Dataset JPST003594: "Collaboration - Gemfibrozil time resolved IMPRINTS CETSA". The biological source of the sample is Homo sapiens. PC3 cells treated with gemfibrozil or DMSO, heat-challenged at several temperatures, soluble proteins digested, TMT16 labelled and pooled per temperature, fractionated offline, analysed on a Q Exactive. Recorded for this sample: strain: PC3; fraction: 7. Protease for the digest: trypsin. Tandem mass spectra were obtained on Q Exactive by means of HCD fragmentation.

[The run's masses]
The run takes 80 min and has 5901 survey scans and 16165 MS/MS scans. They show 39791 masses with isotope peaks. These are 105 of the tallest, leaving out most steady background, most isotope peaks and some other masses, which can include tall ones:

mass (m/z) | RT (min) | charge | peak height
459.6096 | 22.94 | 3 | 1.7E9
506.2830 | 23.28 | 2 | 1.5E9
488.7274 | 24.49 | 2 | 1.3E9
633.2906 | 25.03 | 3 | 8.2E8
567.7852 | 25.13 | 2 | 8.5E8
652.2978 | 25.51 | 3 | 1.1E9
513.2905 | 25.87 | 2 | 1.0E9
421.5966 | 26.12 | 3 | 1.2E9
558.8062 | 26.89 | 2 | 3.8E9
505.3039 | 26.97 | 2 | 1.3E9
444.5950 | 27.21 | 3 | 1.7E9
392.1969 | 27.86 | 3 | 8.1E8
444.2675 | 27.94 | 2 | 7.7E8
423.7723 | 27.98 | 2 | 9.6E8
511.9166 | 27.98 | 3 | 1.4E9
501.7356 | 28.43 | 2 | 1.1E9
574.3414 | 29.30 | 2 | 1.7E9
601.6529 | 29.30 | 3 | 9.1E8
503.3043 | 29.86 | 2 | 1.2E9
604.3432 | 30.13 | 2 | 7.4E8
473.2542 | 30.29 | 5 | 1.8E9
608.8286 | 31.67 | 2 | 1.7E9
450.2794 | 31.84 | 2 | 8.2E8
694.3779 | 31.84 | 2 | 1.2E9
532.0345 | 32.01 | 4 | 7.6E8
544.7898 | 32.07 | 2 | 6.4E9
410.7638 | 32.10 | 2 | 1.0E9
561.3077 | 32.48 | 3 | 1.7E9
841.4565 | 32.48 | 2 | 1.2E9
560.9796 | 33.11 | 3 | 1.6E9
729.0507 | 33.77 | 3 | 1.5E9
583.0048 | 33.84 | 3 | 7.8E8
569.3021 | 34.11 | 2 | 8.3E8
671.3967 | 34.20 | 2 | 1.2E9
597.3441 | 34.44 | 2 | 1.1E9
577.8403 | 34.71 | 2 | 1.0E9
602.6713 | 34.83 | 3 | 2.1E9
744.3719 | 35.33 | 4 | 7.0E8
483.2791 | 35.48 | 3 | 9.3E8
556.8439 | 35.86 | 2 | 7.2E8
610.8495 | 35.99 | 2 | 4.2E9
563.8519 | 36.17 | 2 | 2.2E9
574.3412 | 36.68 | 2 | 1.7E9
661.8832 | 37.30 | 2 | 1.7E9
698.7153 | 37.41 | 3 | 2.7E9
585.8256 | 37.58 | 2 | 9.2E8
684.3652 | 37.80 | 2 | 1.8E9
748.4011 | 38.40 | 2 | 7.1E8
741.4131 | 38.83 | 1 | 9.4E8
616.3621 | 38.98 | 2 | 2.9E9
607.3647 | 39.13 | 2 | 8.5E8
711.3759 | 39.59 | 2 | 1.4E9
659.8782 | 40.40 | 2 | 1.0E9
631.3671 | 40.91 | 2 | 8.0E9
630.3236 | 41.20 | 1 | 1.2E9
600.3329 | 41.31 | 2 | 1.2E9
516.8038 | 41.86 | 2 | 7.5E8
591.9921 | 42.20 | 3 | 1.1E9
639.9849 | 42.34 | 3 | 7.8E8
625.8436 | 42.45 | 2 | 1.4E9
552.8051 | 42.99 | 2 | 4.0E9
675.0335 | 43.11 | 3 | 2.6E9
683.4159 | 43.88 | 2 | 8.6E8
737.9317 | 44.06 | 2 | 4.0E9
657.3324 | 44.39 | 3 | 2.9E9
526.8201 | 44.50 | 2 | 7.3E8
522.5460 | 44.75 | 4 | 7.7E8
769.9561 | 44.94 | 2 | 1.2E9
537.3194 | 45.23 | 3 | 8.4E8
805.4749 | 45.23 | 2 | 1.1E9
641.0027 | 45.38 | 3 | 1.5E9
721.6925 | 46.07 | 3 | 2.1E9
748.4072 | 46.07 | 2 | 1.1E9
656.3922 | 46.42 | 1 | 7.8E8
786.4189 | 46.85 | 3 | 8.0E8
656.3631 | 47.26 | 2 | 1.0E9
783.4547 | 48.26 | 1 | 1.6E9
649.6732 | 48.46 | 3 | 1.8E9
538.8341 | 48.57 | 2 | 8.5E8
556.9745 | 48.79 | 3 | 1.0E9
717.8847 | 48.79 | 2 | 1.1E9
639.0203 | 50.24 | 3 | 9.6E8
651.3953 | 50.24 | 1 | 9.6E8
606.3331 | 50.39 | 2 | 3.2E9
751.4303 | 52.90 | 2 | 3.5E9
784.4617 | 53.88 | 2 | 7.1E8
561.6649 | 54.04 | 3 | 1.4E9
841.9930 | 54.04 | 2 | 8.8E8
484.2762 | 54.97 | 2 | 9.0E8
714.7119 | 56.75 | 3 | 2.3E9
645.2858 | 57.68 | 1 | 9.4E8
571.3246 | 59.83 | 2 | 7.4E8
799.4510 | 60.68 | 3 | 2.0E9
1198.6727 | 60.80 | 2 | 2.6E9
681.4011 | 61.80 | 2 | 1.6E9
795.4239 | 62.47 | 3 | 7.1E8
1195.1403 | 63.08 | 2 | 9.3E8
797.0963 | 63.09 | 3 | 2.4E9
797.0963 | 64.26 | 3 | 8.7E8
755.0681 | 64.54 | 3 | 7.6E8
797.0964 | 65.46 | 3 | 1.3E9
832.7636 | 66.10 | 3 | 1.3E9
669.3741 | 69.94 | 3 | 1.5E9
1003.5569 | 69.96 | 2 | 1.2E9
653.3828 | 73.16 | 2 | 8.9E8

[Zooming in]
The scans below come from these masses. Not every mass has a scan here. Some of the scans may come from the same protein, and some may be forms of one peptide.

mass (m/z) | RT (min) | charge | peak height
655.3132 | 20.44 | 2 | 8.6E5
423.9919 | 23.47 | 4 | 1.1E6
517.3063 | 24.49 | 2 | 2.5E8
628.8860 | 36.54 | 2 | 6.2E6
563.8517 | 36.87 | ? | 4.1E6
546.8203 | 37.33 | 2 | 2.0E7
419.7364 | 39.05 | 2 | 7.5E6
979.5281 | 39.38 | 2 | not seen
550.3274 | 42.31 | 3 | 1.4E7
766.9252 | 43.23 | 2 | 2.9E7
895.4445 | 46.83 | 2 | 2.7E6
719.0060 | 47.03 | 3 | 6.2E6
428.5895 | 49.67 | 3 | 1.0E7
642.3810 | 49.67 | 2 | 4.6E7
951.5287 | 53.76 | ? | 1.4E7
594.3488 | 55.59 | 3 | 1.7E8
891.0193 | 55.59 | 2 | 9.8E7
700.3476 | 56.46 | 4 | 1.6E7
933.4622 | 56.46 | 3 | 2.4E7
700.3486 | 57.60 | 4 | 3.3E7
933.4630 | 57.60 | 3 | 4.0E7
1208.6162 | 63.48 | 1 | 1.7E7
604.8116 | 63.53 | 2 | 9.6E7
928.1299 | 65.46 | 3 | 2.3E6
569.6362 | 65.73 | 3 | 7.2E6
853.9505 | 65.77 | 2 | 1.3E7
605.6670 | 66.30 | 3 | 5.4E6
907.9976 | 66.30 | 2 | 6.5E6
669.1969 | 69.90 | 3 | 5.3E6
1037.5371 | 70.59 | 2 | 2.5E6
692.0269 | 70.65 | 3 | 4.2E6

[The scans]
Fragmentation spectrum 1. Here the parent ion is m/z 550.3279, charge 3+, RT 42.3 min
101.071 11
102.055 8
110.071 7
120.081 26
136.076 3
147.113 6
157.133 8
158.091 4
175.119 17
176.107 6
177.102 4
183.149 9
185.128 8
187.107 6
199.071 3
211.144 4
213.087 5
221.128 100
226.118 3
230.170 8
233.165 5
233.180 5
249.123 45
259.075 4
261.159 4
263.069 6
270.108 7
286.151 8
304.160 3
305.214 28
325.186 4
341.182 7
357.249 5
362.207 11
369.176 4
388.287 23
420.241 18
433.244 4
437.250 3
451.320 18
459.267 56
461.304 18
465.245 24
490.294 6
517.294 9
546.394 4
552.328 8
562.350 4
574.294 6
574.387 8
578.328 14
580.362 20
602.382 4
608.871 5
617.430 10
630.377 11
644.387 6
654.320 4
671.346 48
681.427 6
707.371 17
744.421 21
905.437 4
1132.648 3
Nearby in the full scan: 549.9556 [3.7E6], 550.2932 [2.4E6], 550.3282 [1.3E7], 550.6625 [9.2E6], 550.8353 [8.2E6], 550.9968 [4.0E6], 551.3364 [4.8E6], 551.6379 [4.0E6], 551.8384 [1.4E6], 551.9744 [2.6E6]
Peptide candidates: unknown

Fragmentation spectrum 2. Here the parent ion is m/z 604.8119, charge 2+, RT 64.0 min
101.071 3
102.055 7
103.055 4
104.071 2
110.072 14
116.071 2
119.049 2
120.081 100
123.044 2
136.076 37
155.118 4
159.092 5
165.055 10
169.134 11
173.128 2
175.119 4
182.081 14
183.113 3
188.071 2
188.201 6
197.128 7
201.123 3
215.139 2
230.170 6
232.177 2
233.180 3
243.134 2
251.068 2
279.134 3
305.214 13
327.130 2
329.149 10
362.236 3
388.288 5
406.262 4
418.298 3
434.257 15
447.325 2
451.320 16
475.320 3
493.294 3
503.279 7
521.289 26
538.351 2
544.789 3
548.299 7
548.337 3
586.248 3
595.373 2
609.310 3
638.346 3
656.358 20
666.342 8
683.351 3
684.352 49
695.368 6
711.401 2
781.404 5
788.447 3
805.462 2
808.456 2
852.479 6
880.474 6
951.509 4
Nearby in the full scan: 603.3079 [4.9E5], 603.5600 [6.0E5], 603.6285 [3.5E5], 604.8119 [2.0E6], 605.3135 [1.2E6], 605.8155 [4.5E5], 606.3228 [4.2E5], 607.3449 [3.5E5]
Peptide candidates: {"(tmtpro)-ESYPVFY": "high, 98%"}
Marked peaks: 102.06 (imm E) | 120.08 (imm F) | 136.08 (imm Y) | 169.13 (internal-PV-CO) | 182.08 (y1) | 197.13 (internal-PV) | 305.21 (tag ion) | 329.15 (y2) | 406.26 (a1) | 434.26 (b1) | 493.29 (a2) | 503.28 (b2-H2O) | 521.29 (b2) | 656.36 (a3) | 666.34 (b3-H2O) | 684.35 (b3) | 781.40 (b4) | 852.48 (a5) | 880.47 (b5)

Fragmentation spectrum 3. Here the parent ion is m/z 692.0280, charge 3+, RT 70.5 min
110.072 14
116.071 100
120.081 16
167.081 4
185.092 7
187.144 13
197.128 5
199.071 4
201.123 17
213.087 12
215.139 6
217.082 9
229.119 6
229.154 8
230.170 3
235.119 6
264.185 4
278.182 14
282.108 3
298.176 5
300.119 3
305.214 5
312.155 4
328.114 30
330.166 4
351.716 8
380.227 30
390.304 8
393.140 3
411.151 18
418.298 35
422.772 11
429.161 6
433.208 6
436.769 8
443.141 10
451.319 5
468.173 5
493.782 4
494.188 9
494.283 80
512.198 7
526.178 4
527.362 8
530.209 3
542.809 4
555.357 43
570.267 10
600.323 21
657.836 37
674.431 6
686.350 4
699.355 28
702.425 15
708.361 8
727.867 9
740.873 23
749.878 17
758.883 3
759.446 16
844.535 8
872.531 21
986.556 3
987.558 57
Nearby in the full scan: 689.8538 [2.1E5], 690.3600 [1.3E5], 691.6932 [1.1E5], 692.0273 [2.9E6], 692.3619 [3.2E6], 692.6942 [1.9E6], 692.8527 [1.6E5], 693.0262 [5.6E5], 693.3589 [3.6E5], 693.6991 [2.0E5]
Peptide candidates: {"(tmtpro)-LHFGIDPDDTTITDLP": "high, 99%"}
Marked peaks: 110.07 (imm H) | 116.07 (y1) | 120.08 (imm F) | 185.09 (internal-DP-CO) | 187.14 (internal-TI-CO) | 197.13 (internal-TI-H2O) | 199.07 (internal-DT-H2O) | 201.12 (internal-ID-CO) | 213.09 (internal-DP) | 215.14 (internal-TI) | 217.08 (internal-DT) | 229.12 (internal-ID) | 229.15 (y2) | 278.18 (b2^2+) | 305.21 (tag ion) | 312.16 (internal-ITD-H2O) | 328.11 (internal-DPD) | 330.17 (internal-ITD) | 351.72 (b3^2+) | 380.23 (b4^2+) | 390.30 (a1) | 418.30 (b1) | 429.16 (internal-PDDT) | 433.21 (internal-FGID) | 436.77 (b5^2+) | 443.14 (internal-DPDD) | 494.28 (b6^2+) | 527.36 (a2) | 530.21 (internal-PDDTT) | 542.81 (b7^2+) | 555.36 (b2) | 600.32 (b8^2+) | 657.84 (b9^2+) | 674.43 (a3) | 686.35 (precursor-NH3^3+) | 699.36 (b10-H2O^2+) | 702.43 (b3) | 708.36 (b10^2+) | 749.88 (b11-H2O^2+) | 758.88 (b11^2+) | 759.45 (b4) | 844.54 (a5) | 872.53 (b5) | 987.56 (b6)

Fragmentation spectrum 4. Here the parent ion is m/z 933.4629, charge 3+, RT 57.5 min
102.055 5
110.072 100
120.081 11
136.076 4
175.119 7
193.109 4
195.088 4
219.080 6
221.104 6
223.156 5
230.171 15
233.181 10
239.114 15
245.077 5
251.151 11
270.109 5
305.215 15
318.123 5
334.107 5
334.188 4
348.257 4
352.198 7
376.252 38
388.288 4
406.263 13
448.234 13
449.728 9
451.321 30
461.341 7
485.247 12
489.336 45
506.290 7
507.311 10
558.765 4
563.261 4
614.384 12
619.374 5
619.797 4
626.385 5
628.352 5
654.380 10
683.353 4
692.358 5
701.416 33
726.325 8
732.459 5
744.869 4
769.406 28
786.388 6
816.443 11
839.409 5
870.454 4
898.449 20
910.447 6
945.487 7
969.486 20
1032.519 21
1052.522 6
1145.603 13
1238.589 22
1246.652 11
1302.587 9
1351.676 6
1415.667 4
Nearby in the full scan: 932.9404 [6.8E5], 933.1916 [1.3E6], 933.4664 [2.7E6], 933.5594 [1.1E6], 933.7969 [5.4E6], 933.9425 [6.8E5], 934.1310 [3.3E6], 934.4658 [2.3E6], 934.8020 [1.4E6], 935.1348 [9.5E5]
Peptide candidates: {"(tmtpro)-TTFDEAM(ox)ADLHTLSEDSYK(tmtpro)": "high, 99%"}
Marked peaks: 102.06 (imm E) | 110.07 (imm H) | 120.08 (imm F) | 136.08 (imm Y) | 219.08 (internal-AM(ox)) | 221.10 (internal-HT-H2O) | 223.16 (internal-LH-CO) | 239.11 (internal-HT) | 245.08 (internal-DE) | 251.15 (internal-LH) | 305.22 (tag ion) | 334.11 (internal-M(ox)AD) | 334.19 (internal-LHT-H2O) | 352.20 (internal-LHT) | 406.26 (b1) | 451.32 (y1) | 507.31 (b2) | 614.38 (y2) | 626.39 (a3) | 654.38 (b3) | 683.35 (y9-H2O^2+) | 692.36 (y9^2+) | 701.42 (y3) | 769.41 (b4) | 816.44 (y4) | 870.45 (a5) | 898.45 (b5) | 945.49 (y5) | 969.49 (b6) | 1032.52 (y6) | 1052.52 (b7-CH4SO) | 1145.60 (y7) | 1238.59 (b9-CH4SO) | 1246.65 (y8) | 1302.59 (b9) | 1351.68 (b10-CH4SO) | 1415.67 (b10)

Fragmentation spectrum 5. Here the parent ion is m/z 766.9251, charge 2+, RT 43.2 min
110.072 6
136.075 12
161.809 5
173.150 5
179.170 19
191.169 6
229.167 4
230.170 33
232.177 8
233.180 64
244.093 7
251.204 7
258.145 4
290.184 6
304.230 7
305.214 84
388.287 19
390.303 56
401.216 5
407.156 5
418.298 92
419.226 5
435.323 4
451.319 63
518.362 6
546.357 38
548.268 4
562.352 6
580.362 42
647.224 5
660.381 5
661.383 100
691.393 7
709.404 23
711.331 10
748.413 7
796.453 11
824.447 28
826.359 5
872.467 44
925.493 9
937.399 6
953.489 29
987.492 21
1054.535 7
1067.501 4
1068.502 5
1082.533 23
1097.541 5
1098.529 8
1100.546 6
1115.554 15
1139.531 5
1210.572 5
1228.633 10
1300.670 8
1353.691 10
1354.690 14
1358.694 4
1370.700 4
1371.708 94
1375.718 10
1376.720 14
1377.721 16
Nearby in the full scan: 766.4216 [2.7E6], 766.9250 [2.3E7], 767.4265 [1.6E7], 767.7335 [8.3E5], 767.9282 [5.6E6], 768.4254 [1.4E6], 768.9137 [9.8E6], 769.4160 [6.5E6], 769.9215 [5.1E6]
Peptide candidates: {"(tmtpro)-LQDYEEK(tmtpro)": "high, 99%"}
Marked peaks: 136.08 (imm Y) | 244.09 (internal-QD) | 305.21 (tag ion) | 390.30 (a1) | 407.16 (internal-QDY) | 418.30 (b1) | 451.32 (y1) | 518.36 (a2) | 546.36 (b2) | 562.35 (y2-H2O) | 580.36 (y2) | 661.38 (b3) | 691.39 (y3-H2O) | 709.40 (y3) | 796.45 (a4) | 824.45 (b4) | 872.47 (y4) | 925.49 (a5) | 953.49 (b5) | 987.49 (y5) | 1054.54 (a6) | 1082.53 (b6) | 1097.54 (y6-H2O) | 1098.53 (y6-NH3) | 1115.55 (y6)

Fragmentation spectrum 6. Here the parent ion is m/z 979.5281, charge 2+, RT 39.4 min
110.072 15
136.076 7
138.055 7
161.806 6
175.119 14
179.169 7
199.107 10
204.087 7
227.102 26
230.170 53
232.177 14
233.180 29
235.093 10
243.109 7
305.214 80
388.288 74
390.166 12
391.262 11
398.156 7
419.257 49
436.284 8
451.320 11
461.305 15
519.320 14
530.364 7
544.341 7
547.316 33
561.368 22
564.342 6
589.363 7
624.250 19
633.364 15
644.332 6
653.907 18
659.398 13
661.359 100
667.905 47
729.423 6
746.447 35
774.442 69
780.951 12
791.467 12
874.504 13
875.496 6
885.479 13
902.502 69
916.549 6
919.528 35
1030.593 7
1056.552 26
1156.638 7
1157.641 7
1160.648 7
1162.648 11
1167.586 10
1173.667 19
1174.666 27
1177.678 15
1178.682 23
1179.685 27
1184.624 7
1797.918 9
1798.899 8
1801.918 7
Peptide candidates: {"(tmtpro)-NQNIQK(tmtpro)PEYSE": "high, 99%"}
Marked peaks: 136.08 (imm Y) | 199.11 (internal-PE-CO) | 227.10 (internal-PE) | 235.09 (y2) | 243.11 (internal-QN) | 305.21 (tag ion) | 390.17 (internal-PEY) | 391.26 (a1) | 398.16 (y3) | 419.26 (b1) | 519.32 (a2) | 530.36 (internal-K(tmtpro)P) | 547.32 (b2) | 561.37 (internal-QK(tmtpro)) | 624.25 (y5) | 633.36 (a3) | 644.33 (b3-NH3) | 659.40 (b6-NH3^2+) | 661.36 (b3) | 667.91 (b6^2+) | 746.45 (a4) | 774.44 (b4) | 780.95 (b8^2+) | 874.50 (a5) | 885.48 (b5-NH3) | 902.50 (b5) | 1056.55 (y6) | 1167.59 (y7-NH3)

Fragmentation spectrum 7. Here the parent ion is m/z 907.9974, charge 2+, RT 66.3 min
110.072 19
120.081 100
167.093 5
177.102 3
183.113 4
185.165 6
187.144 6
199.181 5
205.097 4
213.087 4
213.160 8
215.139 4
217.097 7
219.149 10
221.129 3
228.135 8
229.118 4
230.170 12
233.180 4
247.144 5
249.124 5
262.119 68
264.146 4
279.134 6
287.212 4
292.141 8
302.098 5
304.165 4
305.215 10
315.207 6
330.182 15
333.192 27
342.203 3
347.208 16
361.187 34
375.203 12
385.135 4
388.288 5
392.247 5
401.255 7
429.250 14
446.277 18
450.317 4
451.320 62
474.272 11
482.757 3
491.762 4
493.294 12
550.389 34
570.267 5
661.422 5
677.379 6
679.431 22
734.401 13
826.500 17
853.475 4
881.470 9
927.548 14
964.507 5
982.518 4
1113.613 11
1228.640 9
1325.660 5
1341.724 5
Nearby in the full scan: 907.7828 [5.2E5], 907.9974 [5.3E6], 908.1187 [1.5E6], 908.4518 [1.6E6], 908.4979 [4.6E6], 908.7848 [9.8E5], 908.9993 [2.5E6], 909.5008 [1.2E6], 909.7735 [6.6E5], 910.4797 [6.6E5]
Peptide candidates: {"GGFVLLDGETFEVK(tmtpro)": "high, 99%"}
Marked peaks: 120.08 (imm F) | 177.10 (internal-GF-CO) | 185.17 (internal-VL-CO) | 205.10 (internal-GF) | 213.16 (internal-VL) | 219.15 (internal-FV-CO) | 221.13 (internal-TF-CO) | 229.12 (internal-LD) | 247.14 (internal-FV) | 249.12 (internal-TF) | 262.12 (b3) | 302.10 (internal-DGE) | 304.17 (internal-GFV) | 305.22 (tag ion) | 333.19 (a4) | 342.20 (internal-LLD) | 361.19 (b4) | 446.28 (a5) | 451.32 (y1) | 474.27 (b5) | 550.39 (y2) | 661.42 (y3-H2O) | 679.43 (y3) | 826.50 (y4) | 927.55 (y5) | 1113.61 (y7) | 1228.64 (y8) | 1341.72 (y9)

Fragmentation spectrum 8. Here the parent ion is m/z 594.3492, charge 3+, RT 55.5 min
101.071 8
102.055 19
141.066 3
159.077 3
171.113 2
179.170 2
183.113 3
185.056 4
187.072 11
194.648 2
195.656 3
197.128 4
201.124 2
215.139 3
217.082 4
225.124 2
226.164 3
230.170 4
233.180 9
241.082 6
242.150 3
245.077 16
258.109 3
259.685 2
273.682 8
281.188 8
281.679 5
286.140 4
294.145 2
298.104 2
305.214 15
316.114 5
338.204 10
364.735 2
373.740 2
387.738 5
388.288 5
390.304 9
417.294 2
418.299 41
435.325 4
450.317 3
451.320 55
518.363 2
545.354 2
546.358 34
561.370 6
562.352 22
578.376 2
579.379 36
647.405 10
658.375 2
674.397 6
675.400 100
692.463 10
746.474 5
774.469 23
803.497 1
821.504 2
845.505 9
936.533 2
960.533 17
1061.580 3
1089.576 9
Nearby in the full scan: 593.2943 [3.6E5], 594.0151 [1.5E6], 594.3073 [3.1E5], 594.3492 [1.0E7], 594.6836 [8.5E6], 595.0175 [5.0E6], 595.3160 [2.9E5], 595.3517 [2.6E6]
Peptide candidates: {"(tmtpro)-IQEVADELQK(tmtpro)": "high, 99%"}
Marked peaks: 101.07 (imm Q) | 102.06 (imm E) | 159.08 (internal-AD-CO) | 171.11 (internal-VA) | 187.07 (internal-AD) | 217.08 (internal-DE-CO) | 226.16 (y1^2+) | 242.15 (internal-LQ) | 245.08 (internal-DE) | 258.11 (internal-QE) | 281.68 (y2-NH3^2+) | 286.14 (internal-VAD) | 298.10 (internal-ADE-H2O) | 305.21 (tag ion) | 316.11 (internal-ADE) | 390.30 (a1) | 418.30 (b1) | 451.32 (y1) | 518.36 (a2) | 546.36 (b2) | 561.37 (y2-H2O) | 562.35 (y2-NH3) | 579.38 (y2) | 647.41 (a3) | 658.38 (b3-NH3) | 675.40 (b3) | 692.46 (y3) | 746.47 (a4) | 774.47 (b4) | 803.50 (y4-H2O) | 821.50 (y4) | 845.51 (b5) | 936.53 (y5) | 960.53 (b6) | 1061.58 (a7) | 1089.58 (b7)

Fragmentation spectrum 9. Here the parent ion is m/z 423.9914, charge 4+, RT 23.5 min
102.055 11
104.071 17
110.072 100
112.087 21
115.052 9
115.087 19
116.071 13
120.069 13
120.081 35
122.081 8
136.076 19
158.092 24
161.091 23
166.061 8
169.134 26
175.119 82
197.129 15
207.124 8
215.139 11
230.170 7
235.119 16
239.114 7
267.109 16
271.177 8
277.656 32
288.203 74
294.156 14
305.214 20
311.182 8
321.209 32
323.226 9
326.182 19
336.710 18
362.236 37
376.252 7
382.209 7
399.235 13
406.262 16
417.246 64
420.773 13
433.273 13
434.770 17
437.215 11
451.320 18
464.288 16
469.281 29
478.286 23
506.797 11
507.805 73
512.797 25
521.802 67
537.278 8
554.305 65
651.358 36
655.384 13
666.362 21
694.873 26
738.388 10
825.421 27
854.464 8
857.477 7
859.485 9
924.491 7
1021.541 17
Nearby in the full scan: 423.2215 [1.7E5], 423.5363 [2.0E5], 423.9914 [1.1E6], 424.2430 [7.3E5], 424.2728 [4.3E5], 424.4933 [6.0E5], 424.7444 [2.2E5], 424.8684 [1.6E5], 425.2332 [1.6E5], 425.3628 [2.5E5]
Peptide candidates: {"(tmtpro)-GPGRPVSSPHELR": "high, 99%"}
Marked peaks: 102.06 (imm E) | 110.07 (imm H) | 112.09 (imm R-NH3) | 158.09 (y1-NH3) | 169.13 (internal-PV-CO) | 175.12 (y1) | 197.13 (internal-PV) | 207.12 (internal-PH-CO) | 235.12 (internal-PH) | 239.11 (internal-HE-CO) | 267.11 (internal-HE) | 271.18 (y2-NH3) | 277.66 (y4^2+) | 288.20 (y2) | 305.21 (tag ion) | 311.18 (internal-PGR) | 326.18 (y5^2+) | 336.71 (b4^2+) | 362.24 (b1) | 399.24 (y3-H2O) | 417.25 (y3) | 434.77 (b6^2+) | 469.28 (b7-H2O^2+) | 478.29 (b7^2+) | 512.80 (b8-H2O^2+) | 521.80 (b8^2+) | 537.28 (y4-NH3) | 554.31 (y4) | 651.36 (y5) | 655.38 (b4-NH3) | 666.36 (y12^2+) | 738.39 (y6) | 825.42 (y7) | 924.49 (y8) | 1021.54 (y9)

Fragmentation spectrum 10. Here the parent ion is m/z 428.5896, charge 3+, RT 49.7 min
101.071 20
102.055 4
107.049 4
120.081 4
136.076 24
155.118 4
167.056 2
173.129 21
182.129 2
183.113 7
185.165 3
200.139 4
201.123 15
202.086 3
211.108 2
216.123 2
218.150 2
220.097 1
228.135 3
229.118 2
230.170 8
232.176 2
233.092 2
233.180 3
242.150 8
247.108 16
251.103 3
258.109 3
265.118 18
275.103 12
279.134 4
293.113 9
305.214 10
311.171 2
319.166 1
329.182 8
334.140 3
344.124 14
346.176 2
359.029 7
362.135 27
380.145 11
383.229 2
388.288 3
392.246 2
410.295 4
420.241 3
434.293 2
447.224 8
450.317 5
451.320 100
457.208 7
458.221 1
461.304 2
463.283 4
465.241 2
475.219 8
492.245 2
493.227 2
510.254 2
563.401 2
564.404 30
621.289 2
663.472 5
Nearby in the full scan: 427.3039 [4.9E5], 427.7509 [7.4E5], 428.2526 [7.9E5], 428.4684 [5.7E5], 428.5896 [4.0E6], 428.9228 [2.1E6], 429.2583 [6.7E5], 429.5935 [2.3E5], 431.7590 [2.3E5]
Peptide candidates: {"EYSLQVLK(tmtpro)": "high, 99%"}
Marked peaks: 101.07 (imm Q) | 102.06 (a1) | 136.08 (imm Y) | 173.13 (internal-SL-CO) | 183.11 (internal-SL-H2O) | 200.14 (internal-QV-CO) | 201.12 (internal-SL) | 228.14 (internal-QV) | 233.09 (internal-YS-H2O) | 242.15 (internal-LQ) | 251.10 (internal-YS) | 265.12 (a2) | 275.10 (b2-H2O) | 293.11 (b2) | 305.21 (tag ion) | 311.17 (internal-SLQ-H2O) | 329.18 (internal-SLQ) | 362.14 (b3-H2O) | 380.15 (b3) | 434.29 (y1-NH3) | 451.32 (y1) | 475.22 (b4-H2O) | 492.25 (internal-YSLQ) | 493.23 (b4) | 564.40 (y2) | 621.29 (b5) | 663.47 (y3)

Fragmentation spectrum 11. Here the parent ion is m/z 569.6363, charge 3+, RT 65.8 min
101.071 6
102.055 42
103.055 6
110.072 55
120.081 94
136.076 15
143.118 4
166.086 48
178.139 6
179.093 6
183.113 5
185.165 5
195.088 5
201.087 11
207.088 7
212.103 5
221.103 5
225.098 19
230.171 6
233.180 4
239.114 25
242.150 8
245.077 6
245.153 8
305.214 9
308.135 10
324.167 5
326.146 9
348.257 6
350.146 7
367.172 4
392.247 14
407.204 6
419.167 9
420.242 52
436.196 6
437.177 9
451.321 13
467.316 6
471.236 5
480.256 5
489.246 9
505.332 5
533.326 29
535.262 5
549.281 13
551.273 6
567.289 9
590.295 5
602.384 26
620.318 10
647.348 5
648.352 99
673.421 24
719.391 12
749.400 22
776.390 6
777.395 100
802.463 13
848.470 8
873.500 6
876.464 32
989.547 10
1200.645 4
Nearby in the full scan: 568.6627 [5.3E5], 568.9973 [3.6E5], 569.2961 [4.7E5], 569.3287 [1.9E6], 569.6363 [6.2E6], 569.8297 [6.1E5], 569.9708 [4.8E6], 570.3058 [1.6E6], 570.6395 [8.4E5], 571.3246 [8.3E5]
Peptide candidates: {"(tmtpro)-DLDEVLQTHSVF": "high, 99%"}
Marked peaks: 101.07 (imm Q) | 102.06 (imm E) | 110.07 (imm H) | 120.08 (imm F) | 166.09 (y1) | 207.09 (internal-HS-H2O) | 221.10 (internal-TH-H2O) | 225.10 (internal-HS) | 239.11 (internal-TH) | 242.15 (internal-LQ) | 245.08 (internal-DE) | 305.21 (tag ion) | 308.14 (internal-THS-H2O) | 324.17 (internal-HSV) | 326.15 (internal-THS) | 367.17 (internal-QTH) | 392.25 (a1) | 420.24 (b1) | 471.24 (y4-H2O) | 480.26 (internal-LQTH) | 489.25 (y4) | 505.33 (a2) | 533.33 (b2) | 590.30 (y5) | 648.35 (b3) | 749.40 (a4) | 777.40 (b4) | 848.47 (a5) | 876.46 (b5) | 989.55 (b6) | 1200.65 (b8-H2O)

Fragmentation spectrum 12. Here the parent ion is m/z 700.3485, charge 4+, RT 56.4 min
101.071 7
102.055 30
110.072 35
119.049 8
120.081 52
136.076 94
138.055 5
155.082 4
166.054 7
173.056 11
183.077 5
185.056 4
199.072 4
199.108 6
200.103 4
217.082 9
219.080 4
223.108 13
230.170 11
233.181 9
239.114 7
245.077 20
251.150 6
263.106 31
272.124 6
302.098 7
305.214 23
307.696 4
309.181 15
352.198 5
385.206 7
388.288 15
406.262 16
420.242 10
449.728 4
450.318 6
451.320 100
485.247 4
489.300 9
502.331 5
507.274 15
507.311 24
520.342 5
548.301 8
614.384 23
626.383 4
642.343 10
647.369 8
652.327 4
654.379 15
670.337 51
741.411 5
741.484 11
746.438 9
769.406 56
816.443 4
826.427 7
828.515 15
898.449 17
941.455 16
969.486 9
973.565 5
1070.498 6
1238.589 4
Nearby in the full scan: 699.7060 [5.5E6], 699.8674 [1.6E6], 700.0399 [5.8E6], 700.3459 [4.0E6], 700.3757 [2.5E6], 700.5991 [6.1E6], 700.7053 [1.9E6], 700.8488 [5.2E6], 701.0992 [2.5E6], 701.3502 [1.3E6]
The same neutral mass as scan 4, in a different charge state. Recurring here: scan 4's b2, b3, b4, b5, b6, y1, y2 and y4.
Peptide candidates: {"(tmtpro)-TTFDEAM(ox)ADLHTLSEDSYK(tmtpro)": "high, 99%"}
Marked peaks: 102.06 (imm E) | 110.07 (imm H) | 120.08 (imm F) | 136.08 (imm Y) | 199.07 (internal-SE-H2O) | 217.08 (internal-SE) | 219.08 (internal-AM(ox)) | 239.11 (internal-HT) | 245.08 (internal-DE) | 251.15 (internal-LH) | 305.21 (tag ion) | 307.70 (y2^2+) | 352.20 (internal-LHT) | 406.26 (b1) | 451.32 (y1) | 489.30 (b2-H2O) | 507.31 (b2) | 614.38 (y2) | 626.38 (a3) | 654.38 (b3) | 741.41 (a4) | 769.41 (b4) | 816.44 (y4) | 898.45 (b5) | 969.49 (b6) | 1238.59 (b9-CH4SO)

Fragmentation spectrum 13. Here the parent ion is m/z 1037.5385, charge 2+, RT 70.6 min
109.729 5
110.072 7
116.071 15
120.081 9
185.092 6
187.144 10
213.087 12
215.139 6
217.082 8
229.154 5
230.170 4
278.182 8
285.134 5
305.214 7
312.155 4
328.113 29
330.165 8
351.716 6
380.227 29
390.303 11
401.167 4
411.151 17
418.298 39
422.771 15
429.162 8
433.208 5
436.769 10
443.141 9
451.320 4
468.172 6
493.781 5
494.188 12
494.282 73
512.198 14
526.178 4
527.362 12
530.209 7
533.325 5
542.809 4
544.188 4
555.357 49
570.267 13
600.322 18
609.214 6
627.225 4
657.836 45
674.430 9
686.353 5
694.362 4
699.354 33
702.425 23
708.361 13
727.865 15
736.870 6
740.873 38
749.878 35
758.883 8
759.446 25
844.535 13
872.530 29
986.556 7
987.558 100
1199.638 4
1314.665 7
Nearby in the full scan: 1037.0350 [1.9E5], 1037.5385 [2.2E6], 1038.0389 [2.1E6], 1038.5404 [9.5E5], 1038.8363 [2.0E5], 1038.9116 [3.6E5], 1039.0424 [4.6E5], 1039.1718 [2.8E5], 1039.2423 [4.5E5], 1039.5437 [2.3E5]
Same neutral mass as scan 3, in a different charge state and at about the same time. Recurring here: scan 3's b5, b6, b8^2+, b9^2+, b10^2+, b11^2+, y1 and y2.
Peptide candidates: {"(tmtpro)-LHFGIDPDDTTITDLP": "high, 99%"}
Marked peaks: 110.07 (imm H) | 116.07 (y1) | 120.08 (imm F) | 185.09 (internal-DP-CO) | 187.14 (internal-TI-CO) | 213.09 (internal-DP) | 215.14 (internal-TI) | 217.08 (internal-DT) | 229.15 (y2) | 285.13 (internal-HF) | 305.21 (tag ion) | 312.16 (internal-ITD-H2O) | 328.11 (internal-DPD) | 330.17 (internal-ITD) | 390.30 (a1) | 418.30 (b1) | 429.16 (internal-PDDT) | 433.21 (internal-FGID) | 443.14 (internal-DPDD) | 527.36 (a2) | 530.21 (internal-PDDTT) | 555.36 (b2) | 600.32 (b8^2+) | 657.84 (b9^2+) | 674.43 (a3) | 699.35 (b10-H2O^2+) | 702.43 (b3) | 708.36 (b10^2+) | 749.88 (b11-H2O^2+) | 758.88 (b11^2+) | 759.45 (b4) | 844.54 (a5) | 872.53 (b5) | 987.56 (b6) | 1199.64 (b8) | 1314.67 (b9)

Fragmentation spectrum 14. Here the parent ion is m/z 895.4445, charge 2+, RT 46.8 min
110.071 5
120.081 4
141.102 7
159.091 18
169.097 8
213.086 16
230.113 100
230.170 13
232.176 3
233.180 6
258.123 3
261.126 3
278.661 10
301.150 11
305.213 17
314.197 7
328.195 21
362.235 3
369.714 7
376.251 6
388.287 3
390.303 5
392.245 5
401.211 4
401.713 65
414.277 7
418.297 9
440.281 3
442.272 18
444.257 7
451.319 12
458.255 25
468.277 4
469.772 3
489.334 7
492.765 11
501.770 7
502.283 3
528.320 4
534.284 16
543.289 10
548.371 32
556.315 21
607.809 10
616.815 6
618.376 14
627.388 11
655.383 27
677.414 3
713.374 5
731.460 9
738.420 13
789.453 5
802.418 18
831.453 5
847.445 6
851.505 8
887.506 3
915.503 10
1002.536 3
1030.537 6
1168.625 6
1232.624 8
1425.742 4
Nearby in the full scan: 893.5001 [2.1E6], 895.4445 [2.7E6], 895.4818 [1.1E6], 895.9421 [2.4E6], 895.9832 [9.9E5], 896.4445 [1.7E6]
Peptide candidates: {"(tmtpro)-HNVM(ox)ISTEWAAPN": "high, 99%"}
Marked peaks: 110.07 (imm H) | 141.10 (internal-AP-CO) | 159.09 (imm W) | 169.10 (internal-AP) | 213.09 (y2-NH3) | 230.11 (y2) | 258.12 (internal-WA) | 261.13 (internal-M(ox)I) | 301.15 (y3) | 305.21 (tag ion) | 414.28 (a1) | 442.27 (b1) | 492.77 (b6-H2O^2+) | 501.77 (b6^2+) | 528.32 (a2) | 543.29 (b7-H2O^2+) | 556.32 (b2) | 607.81 (b8-H2O^2+) | 616.82 (b8^2+) | 627.39 (a3) | 655.38 (b3) | 738.42 (b4-CH4SO) | 802.42 (b4) | 851.51 (b5-CH4SO) | 887.51 (a5) | 915.50 (b5) | 1002.54 (b6) | 1168.63 (b8-CH4SO) | 1232.62 (b8) | 1425.74 (b10-CH4SO)

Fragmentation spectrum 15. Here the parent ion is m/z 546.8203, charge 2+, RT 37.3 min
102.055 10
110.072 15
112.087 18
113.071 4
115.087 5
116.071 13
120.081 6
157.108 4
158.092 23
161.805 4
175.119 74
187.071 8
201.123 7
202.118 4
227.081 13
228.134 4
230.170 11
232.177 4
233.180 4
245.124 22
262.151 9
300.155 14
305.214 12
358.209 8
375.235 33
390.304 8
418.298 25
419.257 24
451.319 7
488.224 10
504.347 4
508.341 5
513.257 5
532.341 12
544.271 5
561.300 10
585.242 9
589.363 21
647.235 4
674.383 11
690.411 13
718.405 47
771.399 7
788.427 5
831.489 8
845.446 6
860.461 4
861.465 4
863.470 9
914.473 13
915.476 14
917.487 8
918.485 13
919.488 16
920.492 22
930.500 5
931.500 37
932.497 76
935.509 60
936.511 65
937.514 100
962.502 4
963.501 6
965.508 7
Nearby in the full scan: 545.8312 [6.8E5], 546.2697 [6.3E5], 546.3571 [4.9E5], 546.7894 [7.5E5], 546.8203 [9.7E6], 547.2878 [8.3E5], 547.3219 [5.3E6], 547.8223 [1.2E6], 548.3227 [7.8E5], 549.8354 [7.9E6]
Peptide candidates: {"(tmtpro)-NLGELSR": "high, 99%"}
Marked peaks: 102.06 (imm E) | 112.09 (imm R-NH3) | 157.11 (y1-H2O) | 158.09 (y1-NH3) | 175.12 (y1) | 245.12 (y2-NH3) | 262.15 (y2) | 300.16 (internal-LGE) | 305.21 (tag ion) | 358.21 (y3-NH3) | 375.24 (y3) | 419.26 (b1) | 504.35 (a2) | 532.34 (b2) | 544.27 (y5-NH3) | 561.30 (y5) | 589.36 (b3) | 674.38 (y6) | 690.41 (a4) | 718.41 (b4) | 831.49 (b5)

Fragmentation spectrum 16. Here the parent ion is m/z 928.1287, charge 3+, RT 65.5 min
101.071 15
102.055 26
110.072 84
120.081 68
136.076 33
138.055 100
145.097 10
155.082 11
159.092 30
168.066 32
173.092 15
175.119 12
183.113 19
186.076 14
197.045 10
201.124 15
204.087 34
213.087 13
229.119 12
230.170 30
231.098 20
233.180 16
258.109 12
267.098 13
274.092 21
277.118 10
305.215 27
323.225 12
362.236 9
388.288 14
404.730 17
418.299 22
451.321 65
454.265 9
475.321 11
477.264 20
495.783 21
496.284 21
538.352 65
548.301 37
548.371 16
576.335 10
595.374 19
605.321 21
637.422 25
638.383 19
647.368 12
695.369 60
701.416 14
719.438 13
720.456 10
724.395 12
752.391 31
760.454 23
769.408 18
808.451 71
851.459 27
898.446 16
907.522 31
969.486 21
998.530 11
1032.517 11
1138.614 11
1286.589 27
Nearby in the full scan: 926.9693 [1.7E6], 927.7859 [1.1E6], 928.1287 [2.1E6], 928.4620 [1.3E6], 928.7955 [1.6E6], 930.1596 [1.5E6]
Relative to scan 12, the neutral mass is about 16.00 Da lighter. Recurring here: scan 12's b4, b5, b6 and y1.
Peptide candidates: {"(tmtpro)-TTFDEAMADLHTLSEDSYK(tmtpro)": "fairly high, 90%"}
Marked peaks: 102.06 (imm E) | 110.07 (imm H) | 120.08 (imm F) | 136.08 (imm Y) | 305.22 (tag ion) | 451.32 (y1) | 701.42 (y3) | 769.41 (b4) | 898.45 (b5) | 969.49 (b6) | 1032.52 (y6) | 1286.59 (b9)

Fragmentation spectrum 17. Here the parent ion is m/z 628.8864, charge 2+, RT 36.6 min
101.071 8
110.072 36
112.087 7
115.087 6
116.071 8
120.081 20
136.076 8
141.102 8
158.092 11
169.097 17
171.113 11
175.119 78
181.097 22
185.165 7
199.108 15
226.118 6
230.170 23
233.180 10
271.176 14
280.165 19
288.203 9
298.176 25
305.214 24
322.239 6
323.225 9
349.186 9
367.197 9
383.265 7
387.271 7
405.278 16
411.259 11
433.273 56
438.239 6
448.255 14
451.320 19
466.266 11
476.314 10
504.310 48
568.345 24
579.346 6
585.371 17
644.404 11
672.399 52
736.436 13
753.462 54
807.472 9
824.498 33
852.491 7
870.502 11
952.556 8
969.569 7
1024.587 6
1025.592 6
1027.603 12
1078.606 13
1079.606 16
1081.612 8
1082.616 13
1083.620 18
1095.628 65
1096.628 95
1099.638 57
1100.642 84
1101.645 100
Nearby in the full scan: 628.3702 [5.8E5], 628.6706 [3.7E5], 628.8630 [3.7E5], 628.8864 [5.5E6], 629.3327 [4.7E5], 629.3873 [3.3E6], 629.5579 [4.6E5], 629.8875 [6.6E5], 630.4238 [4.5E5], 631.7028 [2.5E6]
Peptide candidates: {"(tmtpro)-QAPAPTVIR": "high, 99%"}
Marked peaks: 101.07 (imm Q) | 112.09 (imm R-NH3) | 158.09 (y1-NH3) | 175.12 (y1) | 271.18 (y2-NH3) | 280.17 (internal-PTV-H2O) | 288.20 (y2) | 298.18 (internal-PTV) | 305.21 (tag ion) | 367.20 (internal-PAPT) | 387.27 (y3) | 405.28 (a1) | 411.26 (internal-PTVI) | 433.27 (b1) | 466.27 (internal-PAPTV) | 476.31 (a2) | 504.31 (b2) | 568.35 (y5-NH3) | 579.35 (internal-PAPTVI) | 585.37 (y5) | 644.40 (a4) | 672.40 (b4) | 736.44 (y7-NH3) | 753.46 (y7) | 807.47 (y8-NH3) | 824.50 (y8) | 852.49 (b6-H2O) | 870.50 (b6) | 969.57 (b7)

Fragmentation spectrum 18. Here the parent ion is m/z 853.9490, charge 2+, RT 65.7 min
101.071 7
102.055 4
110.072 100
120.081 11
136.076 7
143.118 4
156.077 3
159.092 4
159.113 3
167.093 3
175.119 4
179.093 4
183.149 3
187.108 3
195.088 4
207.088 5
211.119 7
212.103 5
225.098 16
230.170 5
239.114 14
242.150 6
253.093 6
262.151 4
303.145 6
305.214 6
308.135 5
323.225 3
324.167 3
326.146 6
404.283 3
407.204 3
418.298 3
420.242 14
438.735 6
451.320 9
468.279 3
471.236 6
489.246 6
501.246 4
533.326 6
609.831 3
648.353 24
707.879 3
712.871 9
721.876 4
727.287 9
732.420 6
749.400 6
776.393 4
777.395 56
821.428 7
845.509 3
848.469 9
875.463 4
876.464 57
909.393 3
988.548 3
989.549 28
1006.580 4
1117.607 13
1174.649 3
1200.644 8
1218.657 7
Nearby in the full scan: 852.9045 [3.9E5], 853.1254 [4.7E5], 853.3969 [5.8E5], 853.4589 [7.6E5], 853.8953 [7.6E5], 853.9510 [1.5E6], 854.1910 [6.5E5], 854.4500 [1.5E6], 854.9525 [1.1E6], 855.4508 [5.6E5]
Same neutral mass as scan 11, in a different charge state and at about the same time. Recurring here: that scan's b1, b2, b3, b4, b5, b6 and y4.
Peptide candidates: {"(tmtpro)-DLDEVLQTHSVF": "high, 99%"}
Marked peaks: 101.07 (imm Q) | 102.06 (imm E) | 110.07 (imm H) | 120.08 (imm F) | 159.11 (internal-SV-CO) | 187.11 (internal-SV) | 207.09 (internal-HS-H2O) | 211.12 (internal-TH-CO) | 225.10 (internal-HS) | 239.11 (internal-TH) | 242.15 (internal-LQ) | 305.21 (tag ion) | 308.14 (internal-THS-H2O) | 324.17 (internal-HSV) | 326.15 (internal-THS) | 420.24 (b1) | 471.24 (y4-H2O) | 489.25 (y4) | 533.33 (b2) | 648.35 (b3) | 712.87 (b10-H2O^2+) | 721.88 (b10^2+) | 749.40 (a4) | 777.40 (b4) | 848.47 (a5) | 876.46 (b5) | 989.55 (b6) | 1117.61 (b7) | 1200.64 (b8-H2O) | 1218.66 (b8)

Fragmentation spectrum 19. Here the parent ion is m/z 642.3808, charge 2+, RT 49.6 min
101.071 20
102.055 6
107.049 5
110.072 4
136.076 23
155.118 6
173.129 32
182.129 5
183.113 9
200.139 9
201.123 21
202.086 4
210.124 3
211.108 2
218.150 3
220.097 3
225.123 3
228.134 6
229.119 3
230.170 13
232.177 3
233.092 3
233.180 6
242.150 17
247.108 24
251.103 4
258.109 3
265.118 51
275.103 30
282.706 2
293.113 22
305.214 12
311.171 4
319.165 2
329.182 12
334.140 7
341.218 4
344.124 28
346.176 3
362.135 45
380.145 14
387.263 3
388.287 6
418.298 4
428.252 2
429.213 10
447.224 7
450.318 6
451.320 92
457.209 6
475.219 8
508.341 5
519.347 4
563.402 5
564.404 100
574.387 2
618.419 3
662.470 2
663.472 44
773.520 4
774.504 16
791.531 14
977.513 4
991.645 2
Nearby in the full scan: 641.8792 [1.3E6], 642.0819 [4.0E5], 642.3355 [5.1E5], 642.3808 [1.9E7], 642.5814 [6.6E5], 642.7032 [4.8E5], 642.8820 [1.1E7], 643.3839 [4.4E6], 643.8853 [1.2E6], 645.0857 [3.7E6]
The same neutral mass as scan 10, at another charge and at about the same time. The peaks in common include that scan's b2, b3, y1, y2 and y3.
Peptide candidates: {"EYSLQVLK(tmtpro)": "high, 99%"}
Marked peaks: 101.07 (imm Q) | 102.06 (a1) | 136.08 (imm Y) | 173.13 (internal-SL-CO) | 183.11 (internal-SL-H2O) | 200.14 (internal-QV-CO) | 201.12 (internal-SL) | 228.13 (internal-QV) | 233.09 (internal-YS-H2O) | 242.15 (internal-LQ) | 251.10 (internal-YS) | 265.12 (a2) | 275.10 (b2-H2O) | 293.11 (b2) | 305.21 (tag ion) | 311.17 (internal-SLQ-H2O) | 329.18 (internal-SLQ) | 341.22 (internal-LQV) | 362.14 (b3-H2O) | 380.15 (b3) | 428.25 (internal-SLQV) | 451.32 (y1) | 475.22 (b4-H2O) | 564.40 (y2) | 663.47 (y3) | 773.52 (y4-H2O) | 774.50 (y4-NH3) | 791.53 (y4) | 991.65 (y6)

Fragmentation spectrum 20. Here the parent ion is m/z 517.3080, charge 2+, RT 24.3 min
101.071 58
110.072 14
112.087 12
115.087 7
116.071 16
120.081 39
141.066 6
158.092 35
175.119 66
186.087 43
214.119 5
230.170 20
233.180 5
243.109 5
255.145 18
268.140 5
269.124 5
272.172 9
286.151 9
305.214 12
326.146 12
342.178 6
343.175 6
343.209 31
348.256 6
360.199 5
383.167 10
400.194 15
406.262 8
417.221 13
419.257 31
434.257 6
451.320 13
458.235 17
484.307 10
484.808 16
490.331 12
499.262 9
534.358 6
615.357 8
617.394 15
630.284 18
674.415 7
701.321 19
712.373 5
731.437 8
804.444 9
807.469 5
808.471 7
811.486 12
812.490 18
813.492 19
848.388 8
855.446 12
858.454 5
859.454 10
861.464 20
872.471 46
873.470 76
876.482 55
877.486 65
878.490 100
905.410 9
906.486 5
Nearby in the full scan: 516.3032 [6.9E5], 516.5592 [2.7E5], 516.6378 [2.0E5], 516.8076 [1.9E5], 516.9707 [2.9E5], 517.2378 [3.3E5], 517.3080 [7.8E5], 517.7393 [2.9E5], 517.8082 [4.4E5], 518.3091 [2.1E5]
Peptide candidates: {"(tmtpro)-NVVGGQR": "fairly high, 95%"}
Marked peaks: 101.07 (imm Q) | 112.09 (imm R-NH3) | 158.09 (y1-NH3) | 175.12 (y1) | 214.12 (internal-VGG) | 243.11 (internal-GGQ) | 286.15 (y2-NH3) | 305.21 (tag ion) | 342.18 (internal-VGGQ) | 343.18 (y3-NH3) | 360.20 (y3) | 400.19 (y4-NH3) | 417.22 (y4) | 419.26 (b1) | 490.33 (a2) | 499.26 (y5-NH3) | 615.36 (y6) | 617.39 (b3) | 674.42 (b4) | 731.44 (b5)

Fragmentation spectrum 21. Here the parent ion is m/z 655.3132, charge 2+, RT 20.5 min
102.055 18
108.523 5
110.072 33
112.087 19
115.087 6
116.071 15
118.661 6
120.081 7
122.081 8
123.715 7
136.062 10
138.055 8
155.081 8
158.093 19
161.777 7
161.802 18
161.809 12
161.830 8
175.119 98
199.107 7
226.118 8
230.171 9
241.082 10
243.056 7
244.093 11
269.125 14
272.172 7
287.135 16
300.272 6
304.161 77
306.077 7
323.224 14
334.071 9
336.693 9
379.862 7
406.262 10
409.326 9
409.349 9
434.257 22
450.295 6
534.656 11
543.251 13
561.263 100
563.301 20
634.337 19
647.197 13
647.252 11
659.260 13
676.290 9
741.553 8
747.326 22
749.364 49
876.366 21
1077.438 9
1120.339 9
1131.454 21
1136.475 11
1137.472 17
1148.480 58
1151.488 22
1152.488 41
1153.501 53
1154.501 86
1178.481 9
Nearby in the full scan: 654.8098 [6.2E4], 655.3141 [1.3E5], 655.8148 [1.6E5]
Peptide candidates: {"(tmtpro)-EEADQEER": "high, 99%"}
Marked peaks: 102.06 (imm E) | 112.09 (imm R-NH3) | 158.09 (y1-NH3) | 175.12 (y1) | 244.09 (internal-DQ) | 287.14 (y2-NH3) | 304.16 (y2) | 406.26 (a1) | 434.26 (b1) | 543.25 (y4-H2O) | 561.26 (y4) | 563.30 (b2) | 634.34 (b3) | 659.26 (y5-NH3) | 676.29 (y5) | 747.33 (y6) | 749.36 (b4) | 876.37 (y7)

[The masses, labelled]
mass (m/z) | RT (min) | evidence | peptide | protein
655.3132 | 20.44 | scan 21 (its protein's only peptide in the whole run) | (tmtpro)-EEADQEER | EPN1 (or a close relative) (rests on one peptide)
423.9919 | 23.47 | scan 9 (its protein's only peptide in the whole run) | (tmtpro)-GPGRPVSSPHELR | SPTY2D1 (rests on one peptide)
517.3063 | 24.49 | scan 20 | (tmtpro)-NVVGGQR | SFN
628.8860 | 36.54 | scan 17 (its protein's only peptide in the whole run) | (tmtpro)-QAPAPTVIR | CHAF1B (rests on one peptide)
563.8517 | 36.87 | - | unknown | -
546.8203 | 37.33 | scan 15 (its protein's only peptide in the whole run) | (tmtpro)-NLGELSR | MBP (rests on one peptide)
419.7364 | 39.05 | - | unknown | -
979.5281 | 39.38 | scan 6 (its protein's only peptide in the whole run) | (tmtpro)-NQNIQK(tmtpro)PEYSE | MGME1 (rests on one peptide)
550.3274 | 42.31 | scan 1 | unknown | -
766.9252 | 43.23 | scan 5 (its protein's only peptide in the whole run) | (tmtpro)-LQDYEEK(tmtpro) | EZR (rests on one peptide)
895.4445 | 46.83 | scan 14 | (tmtpro)-HNVM(ox)ISTEWAAPN | SELENBP1
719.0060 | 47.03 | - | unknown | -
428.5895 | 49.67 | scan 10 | EYSLQVLK(tmtpro) | SHMT2
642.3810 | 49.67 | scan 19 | EYSLQVLK(tmtpro) | SHMT2
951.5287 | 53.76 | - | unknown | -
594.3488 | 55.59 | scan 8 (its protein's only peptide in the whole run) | (tmtpro)-IQEVADELQK(tmtpro) | ARF4 (rests on one peptide)
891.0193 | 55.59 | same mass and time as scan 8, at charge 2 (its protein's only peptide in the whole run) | (tmtpro)-IQEVADELQK(tmtpro) | ARF4 (rests on one peptide)
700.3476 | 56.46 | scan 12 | (tmtpro)-TTFDEAM(ox)ADLHTLSEDSYK(tmtpro) | SFN
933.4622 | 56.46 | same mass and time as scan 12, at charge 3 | (tmtpro)-TTFDEAM(ox)ADLHTLSEDSYK(tmtpro) | SFN
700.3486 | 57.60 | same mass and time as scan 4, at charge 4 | (tmtpro)-TTFDEAM(ox)ADLHTLSEDSYK(tmtpro) | SFN
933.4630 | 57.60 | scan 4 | (tmtpro)-TTFDEAM(ox)ADLHTLSEDSYK(tmtpro) | SFN
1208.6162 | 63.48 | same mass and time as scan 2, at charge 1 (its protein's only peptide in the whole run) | (tmtpro)-ESYPVFY | ERP29 (rests on one peptide)
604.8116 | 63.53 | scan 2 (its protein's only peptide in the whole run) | (tmtpro)-ESYPVFY | ERP29 (rests on one peptide)
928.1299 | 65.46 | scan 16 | (tmtpro)-TTFDEAMADLHTLSEDSYK(tmtpro) | SFN
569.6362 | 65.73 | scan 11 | (tmtpro)-DLDEVLQTHSVF | SBDS
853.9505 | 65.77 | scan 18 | (tmtpro)-DLDEVLQTHSVF | SBDS
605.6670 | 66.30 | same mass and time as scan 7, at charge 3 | GGFVLLDGETFEVK(tmtpro) | SELENBP1
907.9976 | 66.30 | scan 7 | GGFVLLDGETFEVK(tmtpro) | SELENBP1
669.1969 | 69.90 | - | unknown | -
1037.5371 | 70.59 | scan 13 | (tmtpro)-LHFGIDPDDTTITDLP | ASRGL1
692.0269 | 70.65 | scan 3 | (tmtpro)-LHFGIDPDDTTITDLP | ASRGL1

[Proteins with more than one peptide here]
- Scans 4, 12, 16 and 20: 2 peptides of 14-3-3 protein sigma (SFN, P31947). These scans cover residues 50-56 and 196-214 of its 248 residues.
- Scans 7 and 14: 2 peptides of Methanethiol oxidase (SELENBP1, Q13228). These scans cover residues 161-174 and 196-208 of its 472 residues.